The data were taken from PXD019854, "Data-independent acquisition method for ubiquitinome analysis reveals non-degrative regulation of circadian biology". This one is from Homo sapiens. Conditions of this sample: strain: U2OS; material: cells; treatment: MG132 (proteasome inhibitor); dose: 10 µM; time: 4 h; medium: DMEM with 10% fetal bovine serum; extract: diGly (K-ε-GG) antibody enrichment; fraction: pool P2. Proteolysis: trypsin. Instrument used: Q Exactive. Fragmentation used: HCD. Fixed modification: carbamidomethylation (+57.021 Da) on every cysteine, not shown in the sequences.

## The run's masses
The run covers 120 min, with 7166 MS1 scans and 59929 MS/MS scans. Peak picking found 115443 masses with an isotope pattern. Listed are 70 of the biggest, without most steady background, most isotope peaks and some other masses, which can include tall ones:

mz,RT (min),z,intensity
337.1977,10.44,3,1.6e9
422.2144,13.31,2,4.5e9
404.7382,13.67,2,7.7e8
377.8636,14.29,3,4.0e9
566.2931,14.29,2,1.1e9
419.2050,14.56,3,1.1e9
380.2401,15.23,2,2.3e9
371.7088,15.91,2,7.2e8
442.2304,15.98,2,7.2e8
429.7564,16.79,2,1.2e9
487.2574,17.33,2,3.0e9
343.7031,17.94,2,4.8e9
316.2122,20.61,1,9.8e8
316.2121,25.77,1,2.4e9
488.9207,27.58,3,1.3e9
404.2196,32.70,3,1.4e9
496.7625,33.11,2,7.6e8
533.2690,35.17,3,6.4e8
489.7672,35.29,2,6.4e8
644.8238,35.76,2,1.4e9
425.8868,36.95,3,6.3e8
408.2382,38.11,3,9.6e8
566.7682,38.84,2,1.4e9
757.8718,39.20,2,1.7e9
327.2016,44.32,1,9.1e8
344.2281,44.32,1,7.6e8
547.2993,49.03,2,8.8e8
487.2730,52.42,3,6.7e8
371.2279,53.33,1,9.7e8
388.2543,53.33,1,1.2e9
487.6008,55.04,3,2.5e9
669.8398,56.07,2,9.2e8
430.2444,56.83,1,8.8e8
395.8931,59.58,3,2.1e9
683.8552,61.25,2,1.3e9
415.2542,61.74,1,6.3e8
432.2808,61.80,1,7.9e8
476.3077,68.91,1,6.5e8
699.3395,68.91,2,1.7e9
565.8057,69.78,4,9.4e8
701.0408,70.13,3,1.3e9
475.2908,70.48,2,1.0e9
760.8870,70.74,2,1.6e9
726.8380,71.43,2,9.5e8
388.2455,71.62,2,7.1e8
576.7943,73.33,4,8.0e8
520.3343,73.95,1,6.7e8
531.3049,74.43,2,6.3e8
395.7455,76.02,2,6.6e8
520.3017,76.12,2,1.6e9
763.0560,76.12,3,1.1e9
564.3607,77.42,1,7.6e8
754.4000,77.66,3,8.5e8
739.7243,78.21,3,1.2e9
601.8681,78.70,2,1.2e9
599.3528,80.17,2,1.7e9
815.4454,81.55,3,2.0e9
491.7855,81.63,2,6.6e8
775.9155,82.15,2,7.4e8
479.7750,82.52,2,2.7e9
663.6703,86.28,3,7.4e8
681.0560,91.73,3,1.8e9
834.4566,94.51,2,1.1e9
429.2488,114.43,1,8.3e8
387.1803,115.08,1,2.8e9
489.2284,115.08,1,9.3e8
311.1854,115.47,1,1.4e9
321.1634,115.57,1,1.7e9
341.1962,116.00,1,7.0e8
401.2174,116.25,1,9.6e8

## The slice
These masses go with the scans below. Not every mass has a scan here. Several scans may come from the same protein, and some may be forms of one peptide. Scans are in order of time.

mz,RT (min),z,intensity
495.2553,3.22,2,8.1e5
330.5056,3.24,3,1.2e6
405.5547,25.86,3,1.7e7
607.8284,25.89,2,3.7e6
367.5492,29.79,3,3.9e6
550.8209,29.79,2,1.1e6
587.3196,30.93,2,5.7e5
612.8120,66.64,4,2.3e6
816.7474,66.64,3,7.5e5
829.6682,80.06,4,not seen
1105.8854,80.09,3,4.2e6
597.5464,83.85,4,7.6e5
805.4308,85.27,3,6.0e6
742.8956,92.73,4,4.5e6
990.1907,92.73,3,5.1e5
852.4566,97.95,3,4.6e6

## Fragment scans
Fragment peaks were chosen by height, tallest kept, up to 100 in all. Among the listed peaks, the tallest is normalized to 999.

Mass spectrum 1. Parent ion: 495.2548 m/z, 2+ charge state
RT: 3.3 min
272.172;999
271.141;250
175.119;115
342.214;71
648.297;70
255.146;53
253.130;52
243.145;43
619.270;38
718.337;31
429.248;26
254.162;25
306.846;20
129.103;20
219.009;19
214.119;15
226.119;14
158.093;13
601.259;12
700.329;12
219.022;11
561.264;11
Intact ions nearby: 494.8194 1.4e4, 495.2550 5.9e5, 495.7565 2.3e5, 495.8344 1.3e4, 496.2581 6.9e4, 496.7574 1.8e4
Top hit: VK[GG]SSSDPR
Posterior probability: 98%
Other candidates: -
Protein: Serine incorporator 1 (SERINC1, Q9NRX5)
Fragment annotation: y1-NH3 (158.093), y1 (175.119), y2-H2O (254.162), y2-NH3 (255.146), y2 (272.172), b2 (342.214), b3 (429.248), y5 (561.264), y6 (648.297), b6-H2O (700.329), b6 (718.337)

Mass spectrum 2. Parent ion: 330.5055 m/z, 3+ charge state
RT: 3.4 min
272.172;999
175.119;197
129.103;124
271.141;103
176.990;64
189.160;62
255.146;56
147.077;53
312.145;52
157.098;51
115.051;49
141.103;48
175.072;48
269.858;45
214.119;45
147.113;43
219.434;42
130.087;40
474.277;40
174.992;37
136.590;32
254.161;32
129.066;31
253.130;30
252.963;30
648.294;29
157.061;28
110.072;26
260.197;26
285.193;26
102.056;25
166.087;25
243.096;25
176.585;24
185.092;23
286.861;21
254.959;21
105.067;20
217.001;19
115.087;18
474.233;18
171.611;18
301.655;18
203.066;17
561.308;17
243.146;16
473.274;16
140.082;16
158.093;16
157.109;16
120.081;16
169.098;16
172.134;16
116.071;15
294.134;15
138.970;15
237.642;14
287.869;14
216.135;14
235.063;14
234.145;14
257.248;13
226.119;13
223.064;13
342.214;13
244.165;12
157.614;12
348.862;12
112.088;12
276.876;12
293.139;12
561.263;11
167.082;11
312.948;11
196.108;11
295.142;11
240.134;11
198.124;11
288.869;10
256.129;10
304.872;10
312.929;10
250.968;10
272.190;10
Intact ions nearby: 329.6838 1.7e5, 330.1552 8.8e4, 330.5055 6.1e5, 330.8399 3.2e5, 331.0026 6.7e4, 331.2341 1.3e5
The same neutral mass as scan 1, at another charge and at about the same time. Shared peaks include scan 1's b2, y1, y2, y5 and y6.
Top hit: VK[GG]SSSDPR
Posterior probability: 95%
Other candidates: -
Protein: Serine incorporator 1 (SERINC1, Q9NRX5)
Fragment annotation: Imm-R-NH3 (112.088), y2++ (136.590), SS-CO internal (147.077), SS-H2O internal (157.061), y1-H2O (157.109), y1-NH3 (158.093), b2++ (171.611), SS internal (175.072), y1 (175.119), SD internal (203.066), y2-H2O (254.161), y2-NH3 (255.146), y2 (272.172), b2 (342.214), y4 (474.233), y5 (561.263), y6 (648.294)

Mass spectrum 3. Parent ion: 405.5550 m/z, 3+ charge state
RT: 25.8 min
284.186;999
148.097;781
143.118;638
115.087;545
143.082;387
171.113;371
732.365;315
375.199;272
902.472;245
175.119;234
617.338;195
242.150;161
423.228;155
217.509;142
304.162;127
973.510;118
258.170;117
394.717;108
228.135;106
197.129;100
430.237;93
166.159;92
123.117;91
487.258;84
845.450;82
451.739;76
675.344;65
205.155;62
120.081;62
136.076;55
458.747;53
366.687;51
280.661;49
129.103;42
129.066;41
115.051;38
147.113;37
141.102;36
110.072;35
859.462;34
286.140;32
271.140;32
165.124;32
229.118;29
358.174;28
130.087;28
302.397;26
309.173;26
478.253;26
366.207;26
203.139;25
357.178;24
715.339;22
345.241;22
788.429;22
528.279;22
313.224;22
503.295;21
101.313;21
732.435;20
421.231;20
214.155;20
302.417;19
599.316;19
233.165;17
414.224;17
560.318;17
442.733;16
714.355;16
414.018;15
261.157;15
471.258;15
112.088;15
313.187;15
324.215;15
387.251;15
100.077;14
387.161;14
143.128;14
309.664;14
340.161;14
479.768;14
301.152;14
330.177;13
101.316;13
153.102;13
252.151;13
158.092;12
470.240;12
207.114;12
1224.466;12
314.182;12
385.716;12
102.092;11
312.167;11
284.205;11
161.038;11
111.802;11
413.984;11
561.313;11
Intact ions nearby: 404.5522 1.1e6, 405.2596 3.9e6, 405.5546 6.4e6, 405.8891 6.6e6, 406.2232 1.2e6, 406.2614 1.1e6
Top hit: AAVAGLDK[GG]AER
Posterior probability: 99%
Other candidates: -
Protein: Trifunctional purine biosynthetic protein adenosine-3 (GART, P22102)
Fragment annotation: Imm-R-NH3 (112.088), a2 (115.087), b2 (143.082), y1-NH3 (158.092), y1 (175.119), a3 (214.155), VAG internal (228.135), b3 (242.150), GLD internal (286.140), y2 (304.162), y4++ (309.173), b4 (313.187), AGLD internal (357.178), y3-NH3 (358.174), y5++ (366.687), y3 (375.199), y6-H2O++ (414.224), y6++ (423.228), y7-H2O++ (442.733), y7++ (451.739), LDK[GG] internal (471.258), y8-H2O++ (478.253), y8++ (487.258), y9-NH3++ (528.279), y4 (617.338), y5-H2O (714.355), y5-NH3 (715.339), y5 (732.365), y6 (845.450), y7 (902.472), y8 (973.510)

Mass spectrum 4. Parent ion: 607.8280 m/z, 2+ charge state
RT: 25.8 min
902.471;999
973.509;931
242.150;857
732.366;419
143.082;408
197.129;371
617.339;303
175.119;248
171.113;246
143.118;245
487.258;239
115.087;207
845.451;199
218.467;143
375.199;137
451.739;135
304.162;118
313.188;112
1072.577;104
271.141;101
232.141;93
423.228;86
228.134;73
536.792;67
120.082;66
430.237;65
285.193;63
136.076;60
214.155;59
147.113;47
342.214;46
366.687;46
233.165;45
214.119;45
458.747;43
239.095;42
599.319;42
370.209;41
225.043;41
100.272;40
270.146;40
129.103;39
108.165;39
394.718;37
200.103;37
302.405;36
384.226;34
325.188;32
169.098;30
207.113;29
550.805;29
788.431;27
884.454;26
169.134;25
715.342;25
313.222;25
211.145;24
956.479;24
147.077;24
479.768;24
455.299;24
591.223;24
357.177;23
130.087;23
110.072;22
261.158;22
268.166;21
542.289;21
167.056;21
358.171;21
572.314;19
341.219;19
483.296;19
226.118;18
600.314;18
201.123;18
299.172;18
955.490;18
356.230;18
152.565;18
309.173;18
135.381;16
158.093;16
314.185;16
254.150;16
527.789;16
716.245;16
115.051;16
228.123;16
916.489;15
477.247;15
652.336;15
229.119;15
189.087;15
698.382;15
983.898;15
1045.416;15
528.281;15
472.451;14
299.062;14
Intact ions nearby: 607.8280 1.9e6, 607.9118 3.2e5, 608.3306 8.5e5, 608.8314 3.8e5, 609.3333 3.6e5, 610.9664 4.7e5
The same neutral mass as scan 3, in a different charge state and at about the same time. Recurring here: scan 3's y5, y5++, y6, y6++, y7, y7++, y8 and y8++.
Top hit: AAVAGLDK[GG]AER
Posterior probability: 99%
Other candidates: -
Protein: Trifunctional purine biosynthetic protein adenosine-3 (GART, P22102)
Fragment annotation: a2 (115.087), b2 (143.082), AV-CO internal (143.118), y1-NH3 (158.093), AV internal (171.113), y1 (175.119), LD-CO internal (201.123), a3 (214.155), VAG internal (228.134), LD internal (229.119), b3 (242.150), a4 (285.193), AVAG internal (299.172), y2 (304.162), b4 (313.188), K[GG]A internal (314.185), VAGL internal (341.219), a5 (342.214), AGLD internal (357.177), y3-NH3 (358.171), y5++ (366.687), b5 (370.209), y3 (375.199), y6++ (423.228), y7++ (451.739), a6 (455.299), b6 (483.296), y8++ (487.258), y9-H2O++ (527.789), y9-NH3++ (528.281), y9++ (536.792), y10++ (572.314), p-NH3++ (599.319), y4-NH3 (600.314), y4 (617.339), y5-NH3 (715.342), y5 (732.366), y6 (845.451), y7-H2O (884.454), y7 (902.471), y8-H2O (955.490), y8-NH3 (956.479), y8 (973.509), y9 (1072.577)

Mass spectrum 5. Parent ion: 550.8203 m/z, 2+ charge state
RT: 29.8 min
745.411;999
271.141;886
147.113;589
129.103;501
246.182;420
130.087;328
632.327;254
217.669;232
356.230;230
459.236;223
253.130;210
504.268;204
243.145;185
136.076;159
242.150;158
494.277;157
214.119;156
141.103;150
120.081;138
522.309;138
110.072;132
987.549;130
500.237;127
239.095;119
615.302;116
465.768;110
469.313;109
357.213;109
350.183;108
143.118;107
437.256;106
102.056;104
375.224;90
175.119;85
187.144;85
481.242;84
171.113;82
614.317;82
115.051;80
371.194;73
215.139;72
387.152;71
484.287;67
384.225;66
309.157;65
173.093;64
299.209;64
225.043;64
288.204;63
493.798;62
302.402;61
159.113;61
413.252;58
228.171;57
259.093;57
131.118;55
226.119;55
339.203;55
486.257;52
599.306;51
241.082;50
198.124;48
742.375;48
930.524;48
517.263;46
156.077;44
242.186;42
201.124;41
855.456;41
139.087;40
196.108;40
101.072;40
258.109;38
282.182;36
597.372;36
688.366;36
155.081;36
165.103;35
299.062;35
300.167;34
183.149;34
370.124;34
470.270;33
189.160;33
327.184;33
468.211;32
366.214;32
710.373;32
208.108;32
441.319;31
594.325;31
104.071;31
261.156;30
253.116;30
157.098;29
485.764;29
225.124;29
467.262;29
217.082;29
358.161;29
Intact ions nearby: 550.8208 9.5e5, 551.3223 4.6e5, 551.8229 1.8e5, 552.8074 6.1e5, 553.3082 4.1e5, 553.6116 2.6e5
Top hit: LK[GG]LQEEVK
Posterior probability: 99%
Other candidates: -
Protein: Poly(A) polymerase alpha (PAPOLA, P51003) (or a close relative)
Fragment annotation: Imm-Q (101.072), Imm-E (102.056), y1-H2O (129.103), y1-NH3 (130.087), y1 (147.113), y2-H2O (228.171), y2 (246.182), b2-NH3 (339.203), b2 (356.230), y3-H2O (357.213), EEV internal (358.161), LQE internal (371.194), y3 (375.224), QEE internal (387.152), a3 (441.319), b3 (469.313), K[GG]LQ internal (484.287), y7-NH3++ (485.764), y4-H2O (486.257), y7++ (494.277), LQEE internal (500.237), y4 (504.268), b4 (597.372), y5-H2O (614.317), y5-NH3 (615.302), y5 (632.327), y6 (745.411), b6 (855.456), y7 (987.549)

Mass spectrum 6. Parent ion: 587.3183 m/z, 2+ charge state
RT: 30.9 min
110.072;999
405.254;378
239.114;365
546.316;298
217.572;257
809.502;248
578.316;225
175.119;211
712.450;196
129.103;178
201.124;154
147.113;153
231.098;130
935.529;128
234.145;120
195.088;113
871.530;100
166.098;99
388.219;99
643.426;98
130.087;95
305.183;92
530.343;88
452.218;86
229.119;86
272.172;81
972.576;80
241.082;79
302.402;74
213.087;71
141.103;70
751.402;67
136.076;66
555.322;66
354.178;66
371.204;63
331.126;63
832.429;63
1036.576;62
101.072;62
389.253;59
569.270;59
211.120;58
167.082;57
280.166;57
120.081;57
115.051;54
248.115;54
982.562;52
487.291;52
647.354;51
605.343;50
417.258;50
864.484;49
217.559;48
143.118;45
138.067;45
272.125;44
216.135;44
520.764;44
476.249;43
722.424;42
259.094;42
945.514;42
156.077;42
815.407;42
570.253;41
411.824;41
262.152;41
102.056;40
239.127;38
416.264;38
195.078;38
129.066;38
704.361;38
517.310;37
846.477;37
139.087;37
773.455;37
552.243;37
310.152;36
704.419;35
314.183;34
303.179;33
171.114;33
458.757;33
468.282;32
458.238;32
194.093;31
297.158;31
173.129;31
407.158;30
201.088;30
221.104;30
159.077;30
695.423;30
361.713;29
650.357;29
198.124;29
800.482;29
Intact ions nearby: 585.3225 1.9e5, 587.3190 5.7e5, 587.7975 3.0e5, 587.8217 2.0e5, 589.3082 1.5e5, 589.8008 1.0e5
Top hit: HTALTVVM[Oxidation]ASK
Posterior probability: 99%
Other candidates: -
Protein: Trifunctional purine biosynthetic protein adenosine-3 (GART, P22102)
Fragment annotation: Imm-H (110.072), y1-H2O (129.103), y1-NH3 (130.087), y1 (147.113), a2 (211.120), y2-H2O (216.135), b2-H2O (221.104), y2 (234.145), b2 (239.114), b6-H2O++ (303.179), y3 (305.183), b3 (310.152), b7++ (361.713), y4-CH4SO (388.219), y4 (452.218), y5-CH4SO (487.291), p-CH4SO++ (555.322), p-H2O++ (578.316), b6-H2O (605.343), y6 (650.357), b7 (722.424), y7 (751.402), y8-H2O (846.477), y8 (864.484), y9-CH4SO (871.530), y9 (935.529), y10-CH4SO (972.576), y10 (1036.576)

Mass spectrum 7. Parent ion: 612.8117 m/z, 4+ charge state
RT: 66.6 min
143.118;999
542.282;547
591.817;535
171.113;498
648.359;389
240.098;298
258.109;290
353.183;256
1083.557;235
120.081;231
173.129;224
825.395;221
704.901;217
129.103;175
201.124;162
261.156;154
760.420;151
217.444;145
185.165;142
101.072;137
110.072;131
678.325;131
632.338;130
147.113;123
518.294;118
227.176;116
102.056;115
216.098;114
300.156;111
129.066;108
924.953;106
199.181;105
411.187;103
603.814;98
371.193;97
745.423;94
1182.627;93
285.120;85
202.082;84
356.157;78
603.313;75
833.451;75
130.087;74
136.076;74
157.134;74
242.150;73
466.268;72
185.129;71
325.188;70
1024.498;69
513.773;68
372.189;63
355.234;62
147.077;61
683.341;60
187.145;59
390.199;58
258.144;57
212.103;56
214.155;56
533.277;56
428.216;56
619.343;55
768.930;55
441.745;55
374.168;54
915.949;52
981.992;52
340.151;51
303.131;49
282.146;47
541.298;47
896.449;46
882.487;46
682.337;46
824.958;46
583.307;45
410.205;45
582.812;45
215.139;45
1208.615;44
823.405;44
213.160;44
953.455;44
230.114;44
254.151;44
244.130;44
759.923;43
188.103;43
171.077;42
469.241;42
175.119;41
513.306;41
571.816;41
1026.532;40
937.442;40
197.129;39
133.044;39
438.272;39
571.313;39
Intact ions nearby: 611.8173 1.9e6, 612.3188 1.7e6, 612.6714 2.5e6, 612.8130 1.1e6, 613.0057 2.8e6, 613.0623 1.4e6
Top hit: ISNTAISISDHTALAQFCK[GG]EK
Posterior probability: 85%
Other candidates: something unlisted (15%)
Protein: Trifunctional purine biosynthetic protein adenosine-3 (GART, P22102)
Fragment annotation: Imm-Q (101.072), Imm-E (102.056), Imm-H (110.072), Imm-F (120.081), y1-H2O (129.103), y1-NH3 (130.087), Imm-C(cam) (133.044), y1 (147.113), a2 (173.129), b2 (201.124), y2-H2O (258.144), b5-H2O (469.241), y3 (518.294), b6-NH3 (583.307), y4 (678.325), y5 (825.395), y15-H2O++ (915.949), y15++ (924.953), y6 (953.455), y7 (1024.498), y9 (1208.615)

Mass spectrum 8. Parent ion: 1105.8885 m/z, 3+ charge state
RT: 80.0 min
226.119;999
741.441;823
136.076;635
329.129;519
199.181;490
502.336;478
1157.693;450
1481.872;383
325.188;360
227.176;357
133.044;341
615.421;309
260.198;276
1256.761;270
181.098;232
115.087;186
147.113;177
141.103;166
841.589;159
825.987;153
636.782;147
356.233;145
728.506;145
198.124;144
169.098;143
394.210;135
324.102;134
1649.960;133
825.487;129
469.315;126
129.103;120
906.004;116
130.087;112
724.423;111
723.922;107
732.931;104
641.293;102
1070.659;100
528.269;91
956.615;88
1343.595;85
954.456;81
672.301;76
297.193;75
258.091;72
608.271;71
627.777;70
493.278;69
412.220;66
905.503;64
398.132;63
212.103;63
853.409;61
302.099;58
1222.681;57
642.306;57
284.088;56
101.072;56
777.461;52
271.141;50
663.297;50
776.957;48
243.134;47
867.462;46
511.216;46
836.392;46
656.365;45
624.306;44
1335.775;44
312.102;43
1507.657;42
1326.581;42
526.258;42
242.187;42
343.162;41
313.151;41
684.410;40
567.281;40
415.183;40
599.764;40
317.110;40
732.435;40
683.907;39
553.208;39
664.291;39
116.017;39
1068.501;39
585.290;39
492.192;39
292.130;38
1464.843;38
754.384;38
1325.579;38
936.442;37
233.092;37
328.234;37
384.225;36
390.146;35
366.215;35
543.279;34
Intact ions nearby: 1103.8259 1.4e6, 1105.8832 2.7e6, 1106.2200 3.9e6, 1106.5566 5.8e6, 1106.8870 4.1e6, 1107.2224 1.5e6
Top hit: LLEGDGGPNTGGM[Oxidation]GAYCPAPQVSNDLLLK[GG]IK
Posterior probability: 99%
Other candidates: -
Protein: Trifunctional purine biosynthetic protein adenosine-3 (GART, P22102)
Fragment annotation: Imm-Q (101.072), y1-H2O (129.103), y1-NH3 (130.087), Imm-C(cam) (133.044), Imm-Y (136.076), PA-CO internal (141.103), y1 (147.113), PA internal (169.098), PQ-CO internal (198.124), a2 (199.181), PN internal (212.103), PQ internal (226.119), b2 (227.176), y2-H2O (242.187), LE internal (243.134), CP internal (258.091), y2 (260.198), EGD-H2O internal (284.088), GAY internal (292.130), EGD internal (302.099), PNT internal (313.151), SND internal (317.110), YC internal (324.102), PQV internal (325.188), LK[GG]-CO internal (328.234), CPA internal (329.129), NDL internal (343.162), LK[GG] internal (356.233), PAPQ internal (394.210), PQVS internal (412.220), LEGD internal (415.183), LLK[GG] internal (469.315), AYCP internal (492.192), PAPQV internal (493.278), y3 (502.336), b5 (528.269), b6-H2O (567.281), b6 (585.290), y4 (615.421), b7-H2O (624.306), PQVSND internal (641.293), b7 (642.306), y11-H2O++ (683.907), y11-H2O++ iso1 (684.410), y5 (728.506), y12-H2O++ (732.435), y12-NH3++ (732.931), y12++ (741.441), y13++ (776.957), y13++ iso1 (777.461), y14++ (825.487), y14++ iso1 (825.987), y6 (841.589), b9 (853.409), y15++ (905.503), y15++ iso1 (906.004), b10-H2O (936.442), b10 (954.456), y7 (956.615), b12 (1068.501), y8 (1070.659), y9 (1157.693), y10 (1256.761), b15-H2O (1325.579), b15-H2O iso1 (1326.581), b15 (1343.595), y12-NH3 (1464.843), y12 (1481.872), y14 (1649.960)

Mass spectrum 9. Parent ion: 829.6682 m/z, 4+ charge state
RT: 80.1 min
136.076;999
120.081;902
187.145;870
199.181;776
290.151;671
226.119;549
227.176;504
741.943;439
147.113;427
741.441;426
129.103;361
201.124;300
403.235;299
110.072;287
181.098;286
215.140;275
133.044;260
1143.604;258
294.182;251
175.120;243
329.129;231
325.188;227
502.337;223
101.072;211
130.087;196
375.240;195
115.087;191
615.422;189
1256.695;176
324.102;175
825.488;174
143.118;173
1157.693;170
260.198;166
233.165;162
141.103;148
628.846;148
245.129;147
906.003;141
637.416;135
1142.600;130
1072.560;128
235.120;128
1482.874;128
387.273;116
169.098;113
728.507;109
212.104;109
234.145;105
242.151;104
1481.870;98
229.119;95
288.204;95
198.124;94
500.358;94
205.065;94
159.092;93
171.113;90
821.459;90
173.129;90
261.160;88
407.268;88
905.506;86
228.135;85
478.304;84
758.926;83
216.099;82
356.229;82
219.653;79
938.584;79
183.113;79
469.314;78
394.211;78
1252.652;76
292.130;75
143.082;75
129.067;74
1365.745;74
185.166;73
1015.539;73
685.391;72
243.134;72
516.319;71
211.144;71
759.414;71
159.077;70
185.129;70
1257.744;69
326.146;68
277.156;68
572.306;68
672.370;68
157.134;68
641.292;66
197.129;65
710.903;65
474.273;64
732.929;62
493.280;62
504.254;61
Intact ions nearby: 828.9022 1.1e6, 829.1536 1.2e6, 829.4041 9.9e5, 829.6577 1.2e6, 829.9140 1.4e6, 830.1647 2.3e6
Same neutral mass as scan 8, at another charge and at about the same time. Recurring here: that scan's y3, y4, y5, y9, y12, y12++, y14++ and y15++.
Top hit: LLEGDGGPNTGGM[Oxidation]GAYCPAPQVSNDLLLK[GG]IK
Posterior probability: 90%
Other candidates: -
Protein: Trifunctional purine biosynthetic protein adenosine-3 (GART, P22102)
Fragment annotation: Imm-Q (101.072), y1-H2O (129.103), y1-NH3 (130.087), Imm-C(cam) (133.044), Imm-Y (136.076), y1 (147.113), a2 (199.181), GGP internal (212.104), TGG internal (216.099), b2 (227.176), y2 (260.198), GAY internal (292.130), PQV internal (325.188), GGPN internal (326.146), CPA internal (329.129), PAPQ internal (394.211), LLK[GG] internal (469.314), PAPQV internal (493.280), y3 (502.337), y4 (615.422), PQVSND internal (641.292), y5 (728.507), y12-NH3++ (732.929), y12++ (741.441), y12++ iso1 (741.943), y14++ (825.488), y15++ (905.506), y15++ iso1 (906.003), y9 (1157.693), y12 (1481.870), y12 iso1 (1482.874)

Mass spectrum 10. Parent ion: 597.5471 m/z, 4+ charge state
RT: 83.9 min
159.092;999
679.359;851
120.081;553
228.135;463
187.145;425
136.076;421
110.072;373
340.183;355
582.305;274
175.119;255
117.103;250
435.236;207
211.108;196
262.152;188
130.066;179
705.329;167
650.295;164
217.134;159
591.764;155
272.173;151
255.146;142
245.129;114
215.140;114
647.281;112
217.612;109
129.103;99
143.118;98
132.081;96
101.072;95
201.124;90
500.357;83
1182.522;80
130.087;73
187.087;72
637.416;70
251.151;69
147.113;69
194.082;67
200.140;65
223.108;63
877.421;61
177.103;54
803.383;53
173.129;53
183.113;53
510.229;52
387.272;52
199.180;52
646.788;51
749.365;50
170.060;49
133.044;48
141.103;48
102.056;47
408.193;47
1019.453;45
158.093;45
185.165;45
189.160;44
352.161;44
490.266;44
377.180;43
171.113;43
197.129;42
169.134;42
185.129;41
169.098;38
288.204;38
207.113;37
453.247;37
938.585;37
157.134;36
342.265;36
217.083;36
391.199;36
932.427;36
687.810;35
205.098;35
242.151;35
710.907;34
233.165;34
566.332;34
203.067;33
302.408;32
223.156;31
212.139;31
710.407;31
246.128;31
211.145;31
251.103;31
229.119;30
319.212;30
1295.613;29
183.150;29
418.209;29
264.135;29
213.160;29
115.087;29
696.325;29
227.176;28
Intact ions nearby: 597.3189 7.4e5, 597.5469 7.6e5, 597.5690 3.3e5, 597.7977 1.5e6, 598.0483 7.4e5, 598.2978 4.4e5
Top hit: VQYSESNHLHVDLWPFYPR
Posterior probability: 90%
Other candidates: -
Protein: Ribitol 5-phosphate transferase FKRP (FKRP, Q9H9S5)
Fragment annotation: Imm-Q (101.072), Imm-E (102.056), Imm-H (110.072), Imm-F (120.081), Imm-Y (136.076), y1-NH3 (158.093), Imm-W (159.092), y1 (175.119), a2 (200.140), DL-CO internal (201.124), b2-NH3 (211.108), SE internal (217.083), PF-CO internal (217.134), YS-CO internal (223.108), HL-CO internal (223.156), b2 (228.135), DL internal (229.119), PF internal (245.129), YS internal (251.103), HL internal (251.151), y2-NH3 (255.146), y2 (272.173), y5++ (340.183), HVD internal (352.161), b3 (391.199), PFY internal (408.193), y3-NH3 (418.209), y3 (435.236), y4 (582.305), y5 (679.359), b12-H2O++ (696.325), b12++ (705.329)

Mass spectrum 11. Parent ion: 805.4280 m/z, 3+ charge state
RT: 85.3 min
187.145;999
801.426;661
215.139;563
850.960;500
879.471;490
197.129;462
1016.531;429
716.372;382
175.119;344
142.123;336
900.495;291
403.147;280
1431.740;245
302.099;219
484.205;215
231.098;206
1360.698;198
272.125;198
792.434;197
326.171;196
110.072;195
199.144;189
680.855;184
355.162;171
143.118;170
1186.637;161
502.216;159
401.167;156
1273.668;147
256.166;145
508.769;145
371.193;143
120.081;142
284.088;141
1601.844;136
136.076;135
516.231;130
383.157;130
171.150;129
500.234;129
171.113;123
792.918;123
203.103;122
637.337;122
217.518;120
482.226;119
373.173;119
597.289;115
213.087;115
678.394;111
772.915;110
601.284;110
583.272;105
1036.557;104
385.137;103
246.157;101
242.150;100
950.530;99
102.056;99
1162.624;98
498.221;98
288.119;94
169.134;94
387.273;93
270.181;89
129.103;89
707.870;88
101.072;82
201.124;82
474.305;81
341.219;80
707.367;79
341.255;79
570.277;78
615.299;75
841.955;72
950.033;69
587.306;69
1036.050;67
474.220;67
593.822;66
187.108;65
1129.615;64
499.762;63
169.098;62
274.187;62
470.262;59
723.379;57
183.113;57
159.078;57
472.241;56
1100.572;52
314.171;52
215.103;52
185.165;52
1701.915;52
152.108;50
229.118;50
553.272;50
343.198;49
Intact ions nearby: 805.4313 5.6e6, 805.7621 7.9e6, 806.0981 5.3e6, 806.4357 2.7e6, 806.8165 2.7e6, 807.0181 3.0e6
Top hit: ITEGDVVVGIASSGLHSNGFSLVR
Posterior probability: 99%
Other candidates: -
Protein: Trifunctional purine biosynthetic protein adenosine-3 (GART, P22102)
Fragment annotation: Imm-E (102.056), Imm-H (110.072), Imm-F (120.081), GI-CO internal (143.118), AS internal (159.078), GI internal (171.113), VV-CO internal (171.150), y1 (175.119), SL-H2O internal (183.113), DV-CO internal (187.108), a2 (187.145), b2-H2O (197.129), VV internal (199.144), SL internal (201.124), TE-CO internal (203.103), TE-H2O internal (213.087), DV internal (215.103), b2 (215.139), TE internal (231.098), GIA internal (242.150), VVG internal (256.166), VGI internal (270.181), GDV internal (272.125), y2 (274.187), EGD-H2O internal (284.088), TEG internal (288.119), EGD internal (302.099), DVV internal (314.171), b3-H2O (326.171), VGIA internal (341.219), GDVV internal (371.193), y3 (387.273), EGDV internal (401.167), TEGD internal (403.147), y4 (474.305), b5-H2O (498.221), y9-H2O++ (499.762), y9++ (508.769), b5 (516.231), a6 (587.306), y11++ (593.822), b6-H2O (597.289), b6 (615.299), y12++ (637.337), y6 (678.394), y13++ (680.855), y14-H2O++ (707.367), y14-H2O++ iso1 (707.870), y14++ (716.372), y15++ (772.915), y7 (792.434), y16-NH3++ (792.918), y16++ (801.426), y17-H2O++ (841.955), y17++ (850.960), y8 (879.471), y18++ (900.495), y19++ (950.033), y19++ iso1 (950.530), y9 (1016.531), y21++ (1036.050), y21++ iso1 (1036.557), y22++ (1100.572), y10 (1129.615), y11 (1186.637), y12 (1273.668), y13 (1360.698), y14 (1431.740), y16 (1601.844)

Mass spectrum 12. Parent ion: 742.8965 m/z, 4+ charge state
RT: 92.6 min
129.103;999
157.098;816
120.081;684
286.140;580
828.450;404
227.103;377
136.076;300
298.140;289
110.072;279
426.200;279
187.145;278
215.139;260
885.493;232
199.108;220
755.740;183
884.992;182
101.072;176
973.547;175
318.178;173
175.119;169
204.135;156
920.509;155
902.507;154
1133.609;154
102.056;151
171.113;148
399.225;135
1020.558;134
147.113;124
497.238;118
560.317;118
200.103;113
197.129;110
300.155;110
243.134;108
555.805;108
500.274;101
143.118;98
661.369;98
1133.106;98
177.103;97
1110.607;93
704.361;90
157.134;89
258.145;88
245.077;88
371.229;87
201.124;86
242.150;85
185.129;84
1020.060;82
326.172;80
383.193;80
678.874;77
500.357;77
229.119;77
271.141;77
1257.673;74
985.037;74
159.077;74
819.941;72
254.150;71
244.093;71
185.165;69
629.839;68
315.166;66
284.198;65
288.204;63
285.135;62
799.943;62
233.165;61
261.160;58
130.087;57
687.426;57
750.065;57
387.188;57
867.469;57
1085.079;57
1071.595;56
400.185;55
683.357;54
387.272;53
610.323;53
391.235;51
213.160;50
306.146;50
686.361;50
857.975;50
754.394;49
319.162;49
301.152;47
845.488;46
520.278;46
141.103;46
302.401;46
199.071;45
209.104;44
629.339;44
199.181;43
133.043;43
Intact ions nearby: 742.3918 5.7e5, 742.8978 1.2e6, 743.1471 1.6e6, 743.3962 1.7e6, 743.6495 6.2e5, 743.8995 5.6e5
Top hit: GVEITGFPEAQALGLEVFHAGTALK[GG]NGK
Posterior probability: 99%
Other candidates: -
Protein: Trifunctional purine biosynthetic protein adenosine-3 (GART, P22102)
Fragment annotation: Imm-Q (101.072), Imm-E (102.056), Imm-H (110.072), Imm-F (120.081), a2 (129.103), y1-NH3 (130.087), LG-CO internal (143.118), y1 (147.113), b2 (157.098), AL-CO internal (157.134), TG internal (159.077), LG internal (171.113), AL internal (185.129), IT-CO internal (187.145), IT-H2O internal (197.129), PE-CO internal (199.108), AQ internal (200.103), VE-CO internal (201.124), y2 (204.135), HA internal (209.104), IT internal (215.139), PE internal (227.103), VE internal (229.119), ALG internal (242.150), EI internal (243.134), a3 (258.145), AQA internal (271.141), LGL internal (284.198), FH internal (285.135), b3 (286.140), PEA internal (298.140), GLE internal (300.155), y3-NH3 (301.152), TGF internal (306.146), y3 (318.178), a4 (371.229), b4 (399.225), EAQA internal (400.185), PEAQ internal (426.200), PEAQA internal (497.238), b5 (500.274), y10++ (555.805), y4 (560.317), PEAQAL internal (610.323), y11++ (629.339), y12++ (678.874), b7 (704.361), y21+++ (755.740), y14++ (799.943), y15-NH3++ (819.941), y15++ (828.450), y7 (845.488), y16++ (884.992), y16++ iso1 (885.493), y8 (902.507), y17++ (920.509), y9 (973.547), y19++ (1020.060), y19++ iso1 (1020.558), y10 (1110.607), y21++ (1133.106), y21++ iso1 (1133.609), y11 (1257.673)

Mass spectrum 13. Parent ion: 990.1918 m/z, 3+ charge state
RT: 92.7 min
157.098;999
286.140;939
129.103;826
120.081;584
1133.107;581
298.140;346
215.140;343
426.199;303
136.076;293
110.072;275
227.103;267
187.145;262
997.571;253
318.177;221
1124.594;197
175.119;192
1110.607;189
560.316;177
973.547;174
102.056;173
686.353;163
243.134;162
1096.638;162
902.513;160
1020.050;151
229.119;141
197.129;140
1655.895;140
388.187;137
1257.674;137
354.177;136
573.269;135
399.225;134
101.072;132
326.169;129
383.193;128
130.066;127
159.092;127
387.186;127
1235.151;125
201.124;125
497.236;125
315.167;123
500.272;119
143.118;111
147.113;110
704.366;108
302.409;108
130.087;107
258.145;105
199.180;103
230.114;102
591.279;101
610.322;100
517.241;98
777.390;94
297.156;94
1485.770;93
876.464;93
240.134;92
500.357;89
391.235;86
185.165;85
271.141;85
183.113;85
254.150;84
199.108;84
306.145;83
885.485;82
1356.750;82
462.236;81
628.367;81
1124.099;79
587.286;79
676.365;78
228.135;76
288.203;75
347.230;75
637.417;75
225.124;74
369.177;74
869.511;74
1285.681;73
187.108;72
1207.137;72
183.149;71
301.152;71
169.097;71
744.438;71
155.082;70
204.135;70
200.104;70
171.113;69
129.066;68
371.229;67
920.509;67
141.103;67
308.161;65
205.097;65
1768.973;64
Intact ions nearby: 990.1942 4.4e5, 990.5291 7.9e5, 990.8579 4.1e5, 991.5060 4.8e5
The same neutral mass as scan 12, in a different charge state and at about the same time. Shared peaks include scan 12's y4, y8, y9, y10, y11, y17++, y19++ and y21++.
Top hit: GVEITGFPEAQALGLEVFHAGTALK[GG]NGK
Posterior probability: 99%
Other candidates: -
Protein: Trifunctional purine biosynthetic protein adenosine-3 (GART, P22102)
Fragment annotation: Imm-Q (101.072), Imm-E (102.056), Imm-H (110.072), Imm-F (120.081), AG internal (129.066), a2 (129.103), y1-NH3 (130.087), LG-CO internal (143.118), y1 (147.113), b2 (157.098), LG internal (171.113), y2-NH3 (187.108), IT-CO internal (187.145), IT-H2O internal (197.129), PE-CO internal (199.108), AQ internal (200.104), VE-CO internal (201.124), y2 (204.135), GF internal (205.097), IT internal (215.140), EI-H2O internal (225.124), PE internal (227.103), VE internal (229.119), AGT internal (230.114), EI internal (243.134), a3 (258.145), AQA internal (271.141), b3 (286.140), PEA internal (298.140), y3-NH3 (301.152), TGF internal (306.145), y3 (318.177), a4 (371.229), b4 (399.225), PEAQ internal (426.199), PEAQA internal (497.236), b5 (500.272), y4 (560.316), PEAQAL internal (610.322), a7 (676.365), b7-H2O (686.353), b7 (704.366), y6 (744.438), y8-NH3 (885.485), y8 (902.513), y17++ (920.509), y9 (973.547), y19++ (1020.050), y10 (1110.607), y21-H2O++ (1124.099), y21-NH3++ (1124.594), y21++ (1133.107), y23++ (1235.151), y11 (1257.674), y24++ (1285.681), y12 (1356.750), y15 (1655.895), y16 (1768.973)

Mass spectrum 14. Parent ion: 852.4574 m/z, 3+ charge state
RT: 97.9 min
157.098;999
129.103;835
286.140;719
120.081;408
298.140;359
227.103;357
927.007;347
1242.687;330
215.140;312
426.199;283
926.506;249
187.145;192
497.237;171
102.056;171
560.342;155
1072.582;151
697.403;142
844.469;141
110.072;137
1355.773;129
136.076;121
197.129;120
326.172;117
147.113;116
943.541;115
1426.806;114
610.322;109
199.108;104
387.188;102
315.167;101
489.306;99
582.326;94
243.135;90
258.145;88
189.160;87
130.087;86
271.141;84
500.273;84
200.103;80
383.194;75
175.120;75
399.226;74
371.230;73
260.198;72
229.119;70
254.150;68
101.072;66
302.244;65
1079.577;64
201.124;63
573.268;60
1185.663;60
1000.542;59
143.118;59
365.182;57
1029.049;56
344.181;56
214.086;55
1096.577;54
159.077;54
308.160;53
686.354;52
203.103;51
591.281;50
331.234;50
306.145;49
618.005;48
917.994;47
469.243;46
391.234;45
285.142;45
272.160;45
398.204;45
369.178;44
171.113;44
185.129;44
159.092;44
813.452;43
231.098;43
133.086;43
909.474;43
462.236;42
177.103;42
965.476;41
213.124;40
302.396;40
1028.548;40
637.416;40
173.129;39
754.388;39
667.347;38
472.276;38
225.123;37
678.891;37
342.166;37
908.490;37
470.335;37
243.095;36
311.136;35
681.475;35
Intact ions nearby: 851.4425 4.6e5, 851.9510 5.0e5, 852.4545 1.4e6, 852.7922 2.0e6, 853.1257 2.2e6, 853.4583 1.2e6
Against scan 13, the neutral mass is about 413.20 Da lighter. Recurring here: that scan's b2, b3, b4, b5 and y1. Shifted by that mass: scan 13's y6 to 331.234 (y3 here), y8 to 489.306 (y5 here), y9 to 560.342 (y6 here), y10 to 697.403 (y7 here), y11 to 844.469 (y8 here).
Top hit: GVEITGFPEAQALGLEVFHAGTALK
Posterior probability: 99%
Other candidates: -
Protein: Trifunctional purine biosynthetic protein adenosine-3 (GART, P22102)
Fragment annotation: Imm-Q (101.072), Imm-E (102.056), Imm-H (110.072), Imm-F (120.081), a2 (129.103), y1-NH3 (130.087), LG-CO internal (143.118), y1 (147.113), b2 (157.098), TG internal (159.077), LG internal (171.113), AL internal (185.129), IT-CO internal (187.145), IT-H2O internal (197.129), PE-CO internal (199.108), AQ internal (200.103), VE-CO internal (201.124), IT internal (215.140), EI-H2O internal (225.123), PE internal (227.103), VE internal (229.119), EI internal (243.135), a3 (258.145), y2 (260.198), AQA internal (271.141), y6-NH3++ (272.160), b3 (286.140), PEA internal (298.140), TGF internal (306.145), EIT-H2O internal (326.172), y3 (331.234), EIT internal (344.181), a4 (371.230), b4 (399.226), PEAQ internal (426.199), y9++ (472.276), y5 (489.306), PEAQA internal (497.237), b5 (500.273), y6 (560.342), PEAQAL internal (610.322), b7-H2O (686.354), y7 (697.403), y16++ (813.452), y8 (844.469), y18-NH3++ (917.994), y18++ (926.506), y18++ iso1 (927.007), y9 (943.541), y20++ (1028.548), y20++ iso1 (1029.049), y10 (1072.582), y11 (1185.663), y12 (1242.687), y13 (1355.773), y14 (1426.806)

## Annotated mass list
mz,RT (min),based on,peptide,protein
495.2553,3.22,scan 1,VK[GG]SSSDPR,SERINC1
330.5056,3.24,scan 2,VK[GG]SSSDPR,SERINC1
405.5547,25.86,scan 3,AAVAGLDK[GG]AER,GART
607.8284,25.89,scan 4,AAVAGLDK[GG]AER,GART
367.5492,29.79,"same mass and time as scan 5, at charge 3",LK[GG]LQEEVK,PAPOLA (or a close relative)
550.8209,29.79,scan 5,LK[GG]LQEEVK,PAPOLA (or a close relative)
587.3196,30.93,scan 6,HTALTVVM[Oxidation]ASK,GART
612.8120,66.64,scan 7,ISNTAISISDHTALAQFCK[GG]EK,GART
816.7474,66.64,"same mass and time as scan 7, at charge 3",ISNTAISISDHTALAQFCK[GG]EK,GART
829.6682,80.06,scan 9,LLEGDGGPNTGGM[Oxidation]GAYCPAPQVSNDLLLK[GG]IK,GART
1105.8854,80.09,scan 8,LLEGDGGPNTGGM[Oxidation]GAYCPAPQVSNDLLLK[GG]IK,GART
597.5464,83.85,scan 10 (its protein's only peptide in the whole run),VQYSESNHLHVDLWPFYPR,FKRP (rests on one peptide)
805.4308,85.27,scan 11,ITEGDVVVGIASSGLHSNGFSLVR,GART
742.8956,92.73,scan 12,GVEITGFPEAQALGLEVFHAGTALK[GG]NGK,GART
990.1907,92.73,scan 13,GVEITGFPEAQALGLEVFHAGTALK[GG]NGK,GART
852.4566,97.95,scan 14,GVEITGFPEAQALGLEVFHAGTALK,GART

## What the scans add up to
- Scans 3, 4, 6, 7, 8, 9, 11, 12, 13 and 14: 7 peptides of Trifunctional purine biosynthetic protein adenosine-3 (GART, P22102). These scans cover residues 45-65, 221-251, 332-342, 351-378, 605-628 and 845-855 of its 1010 residues.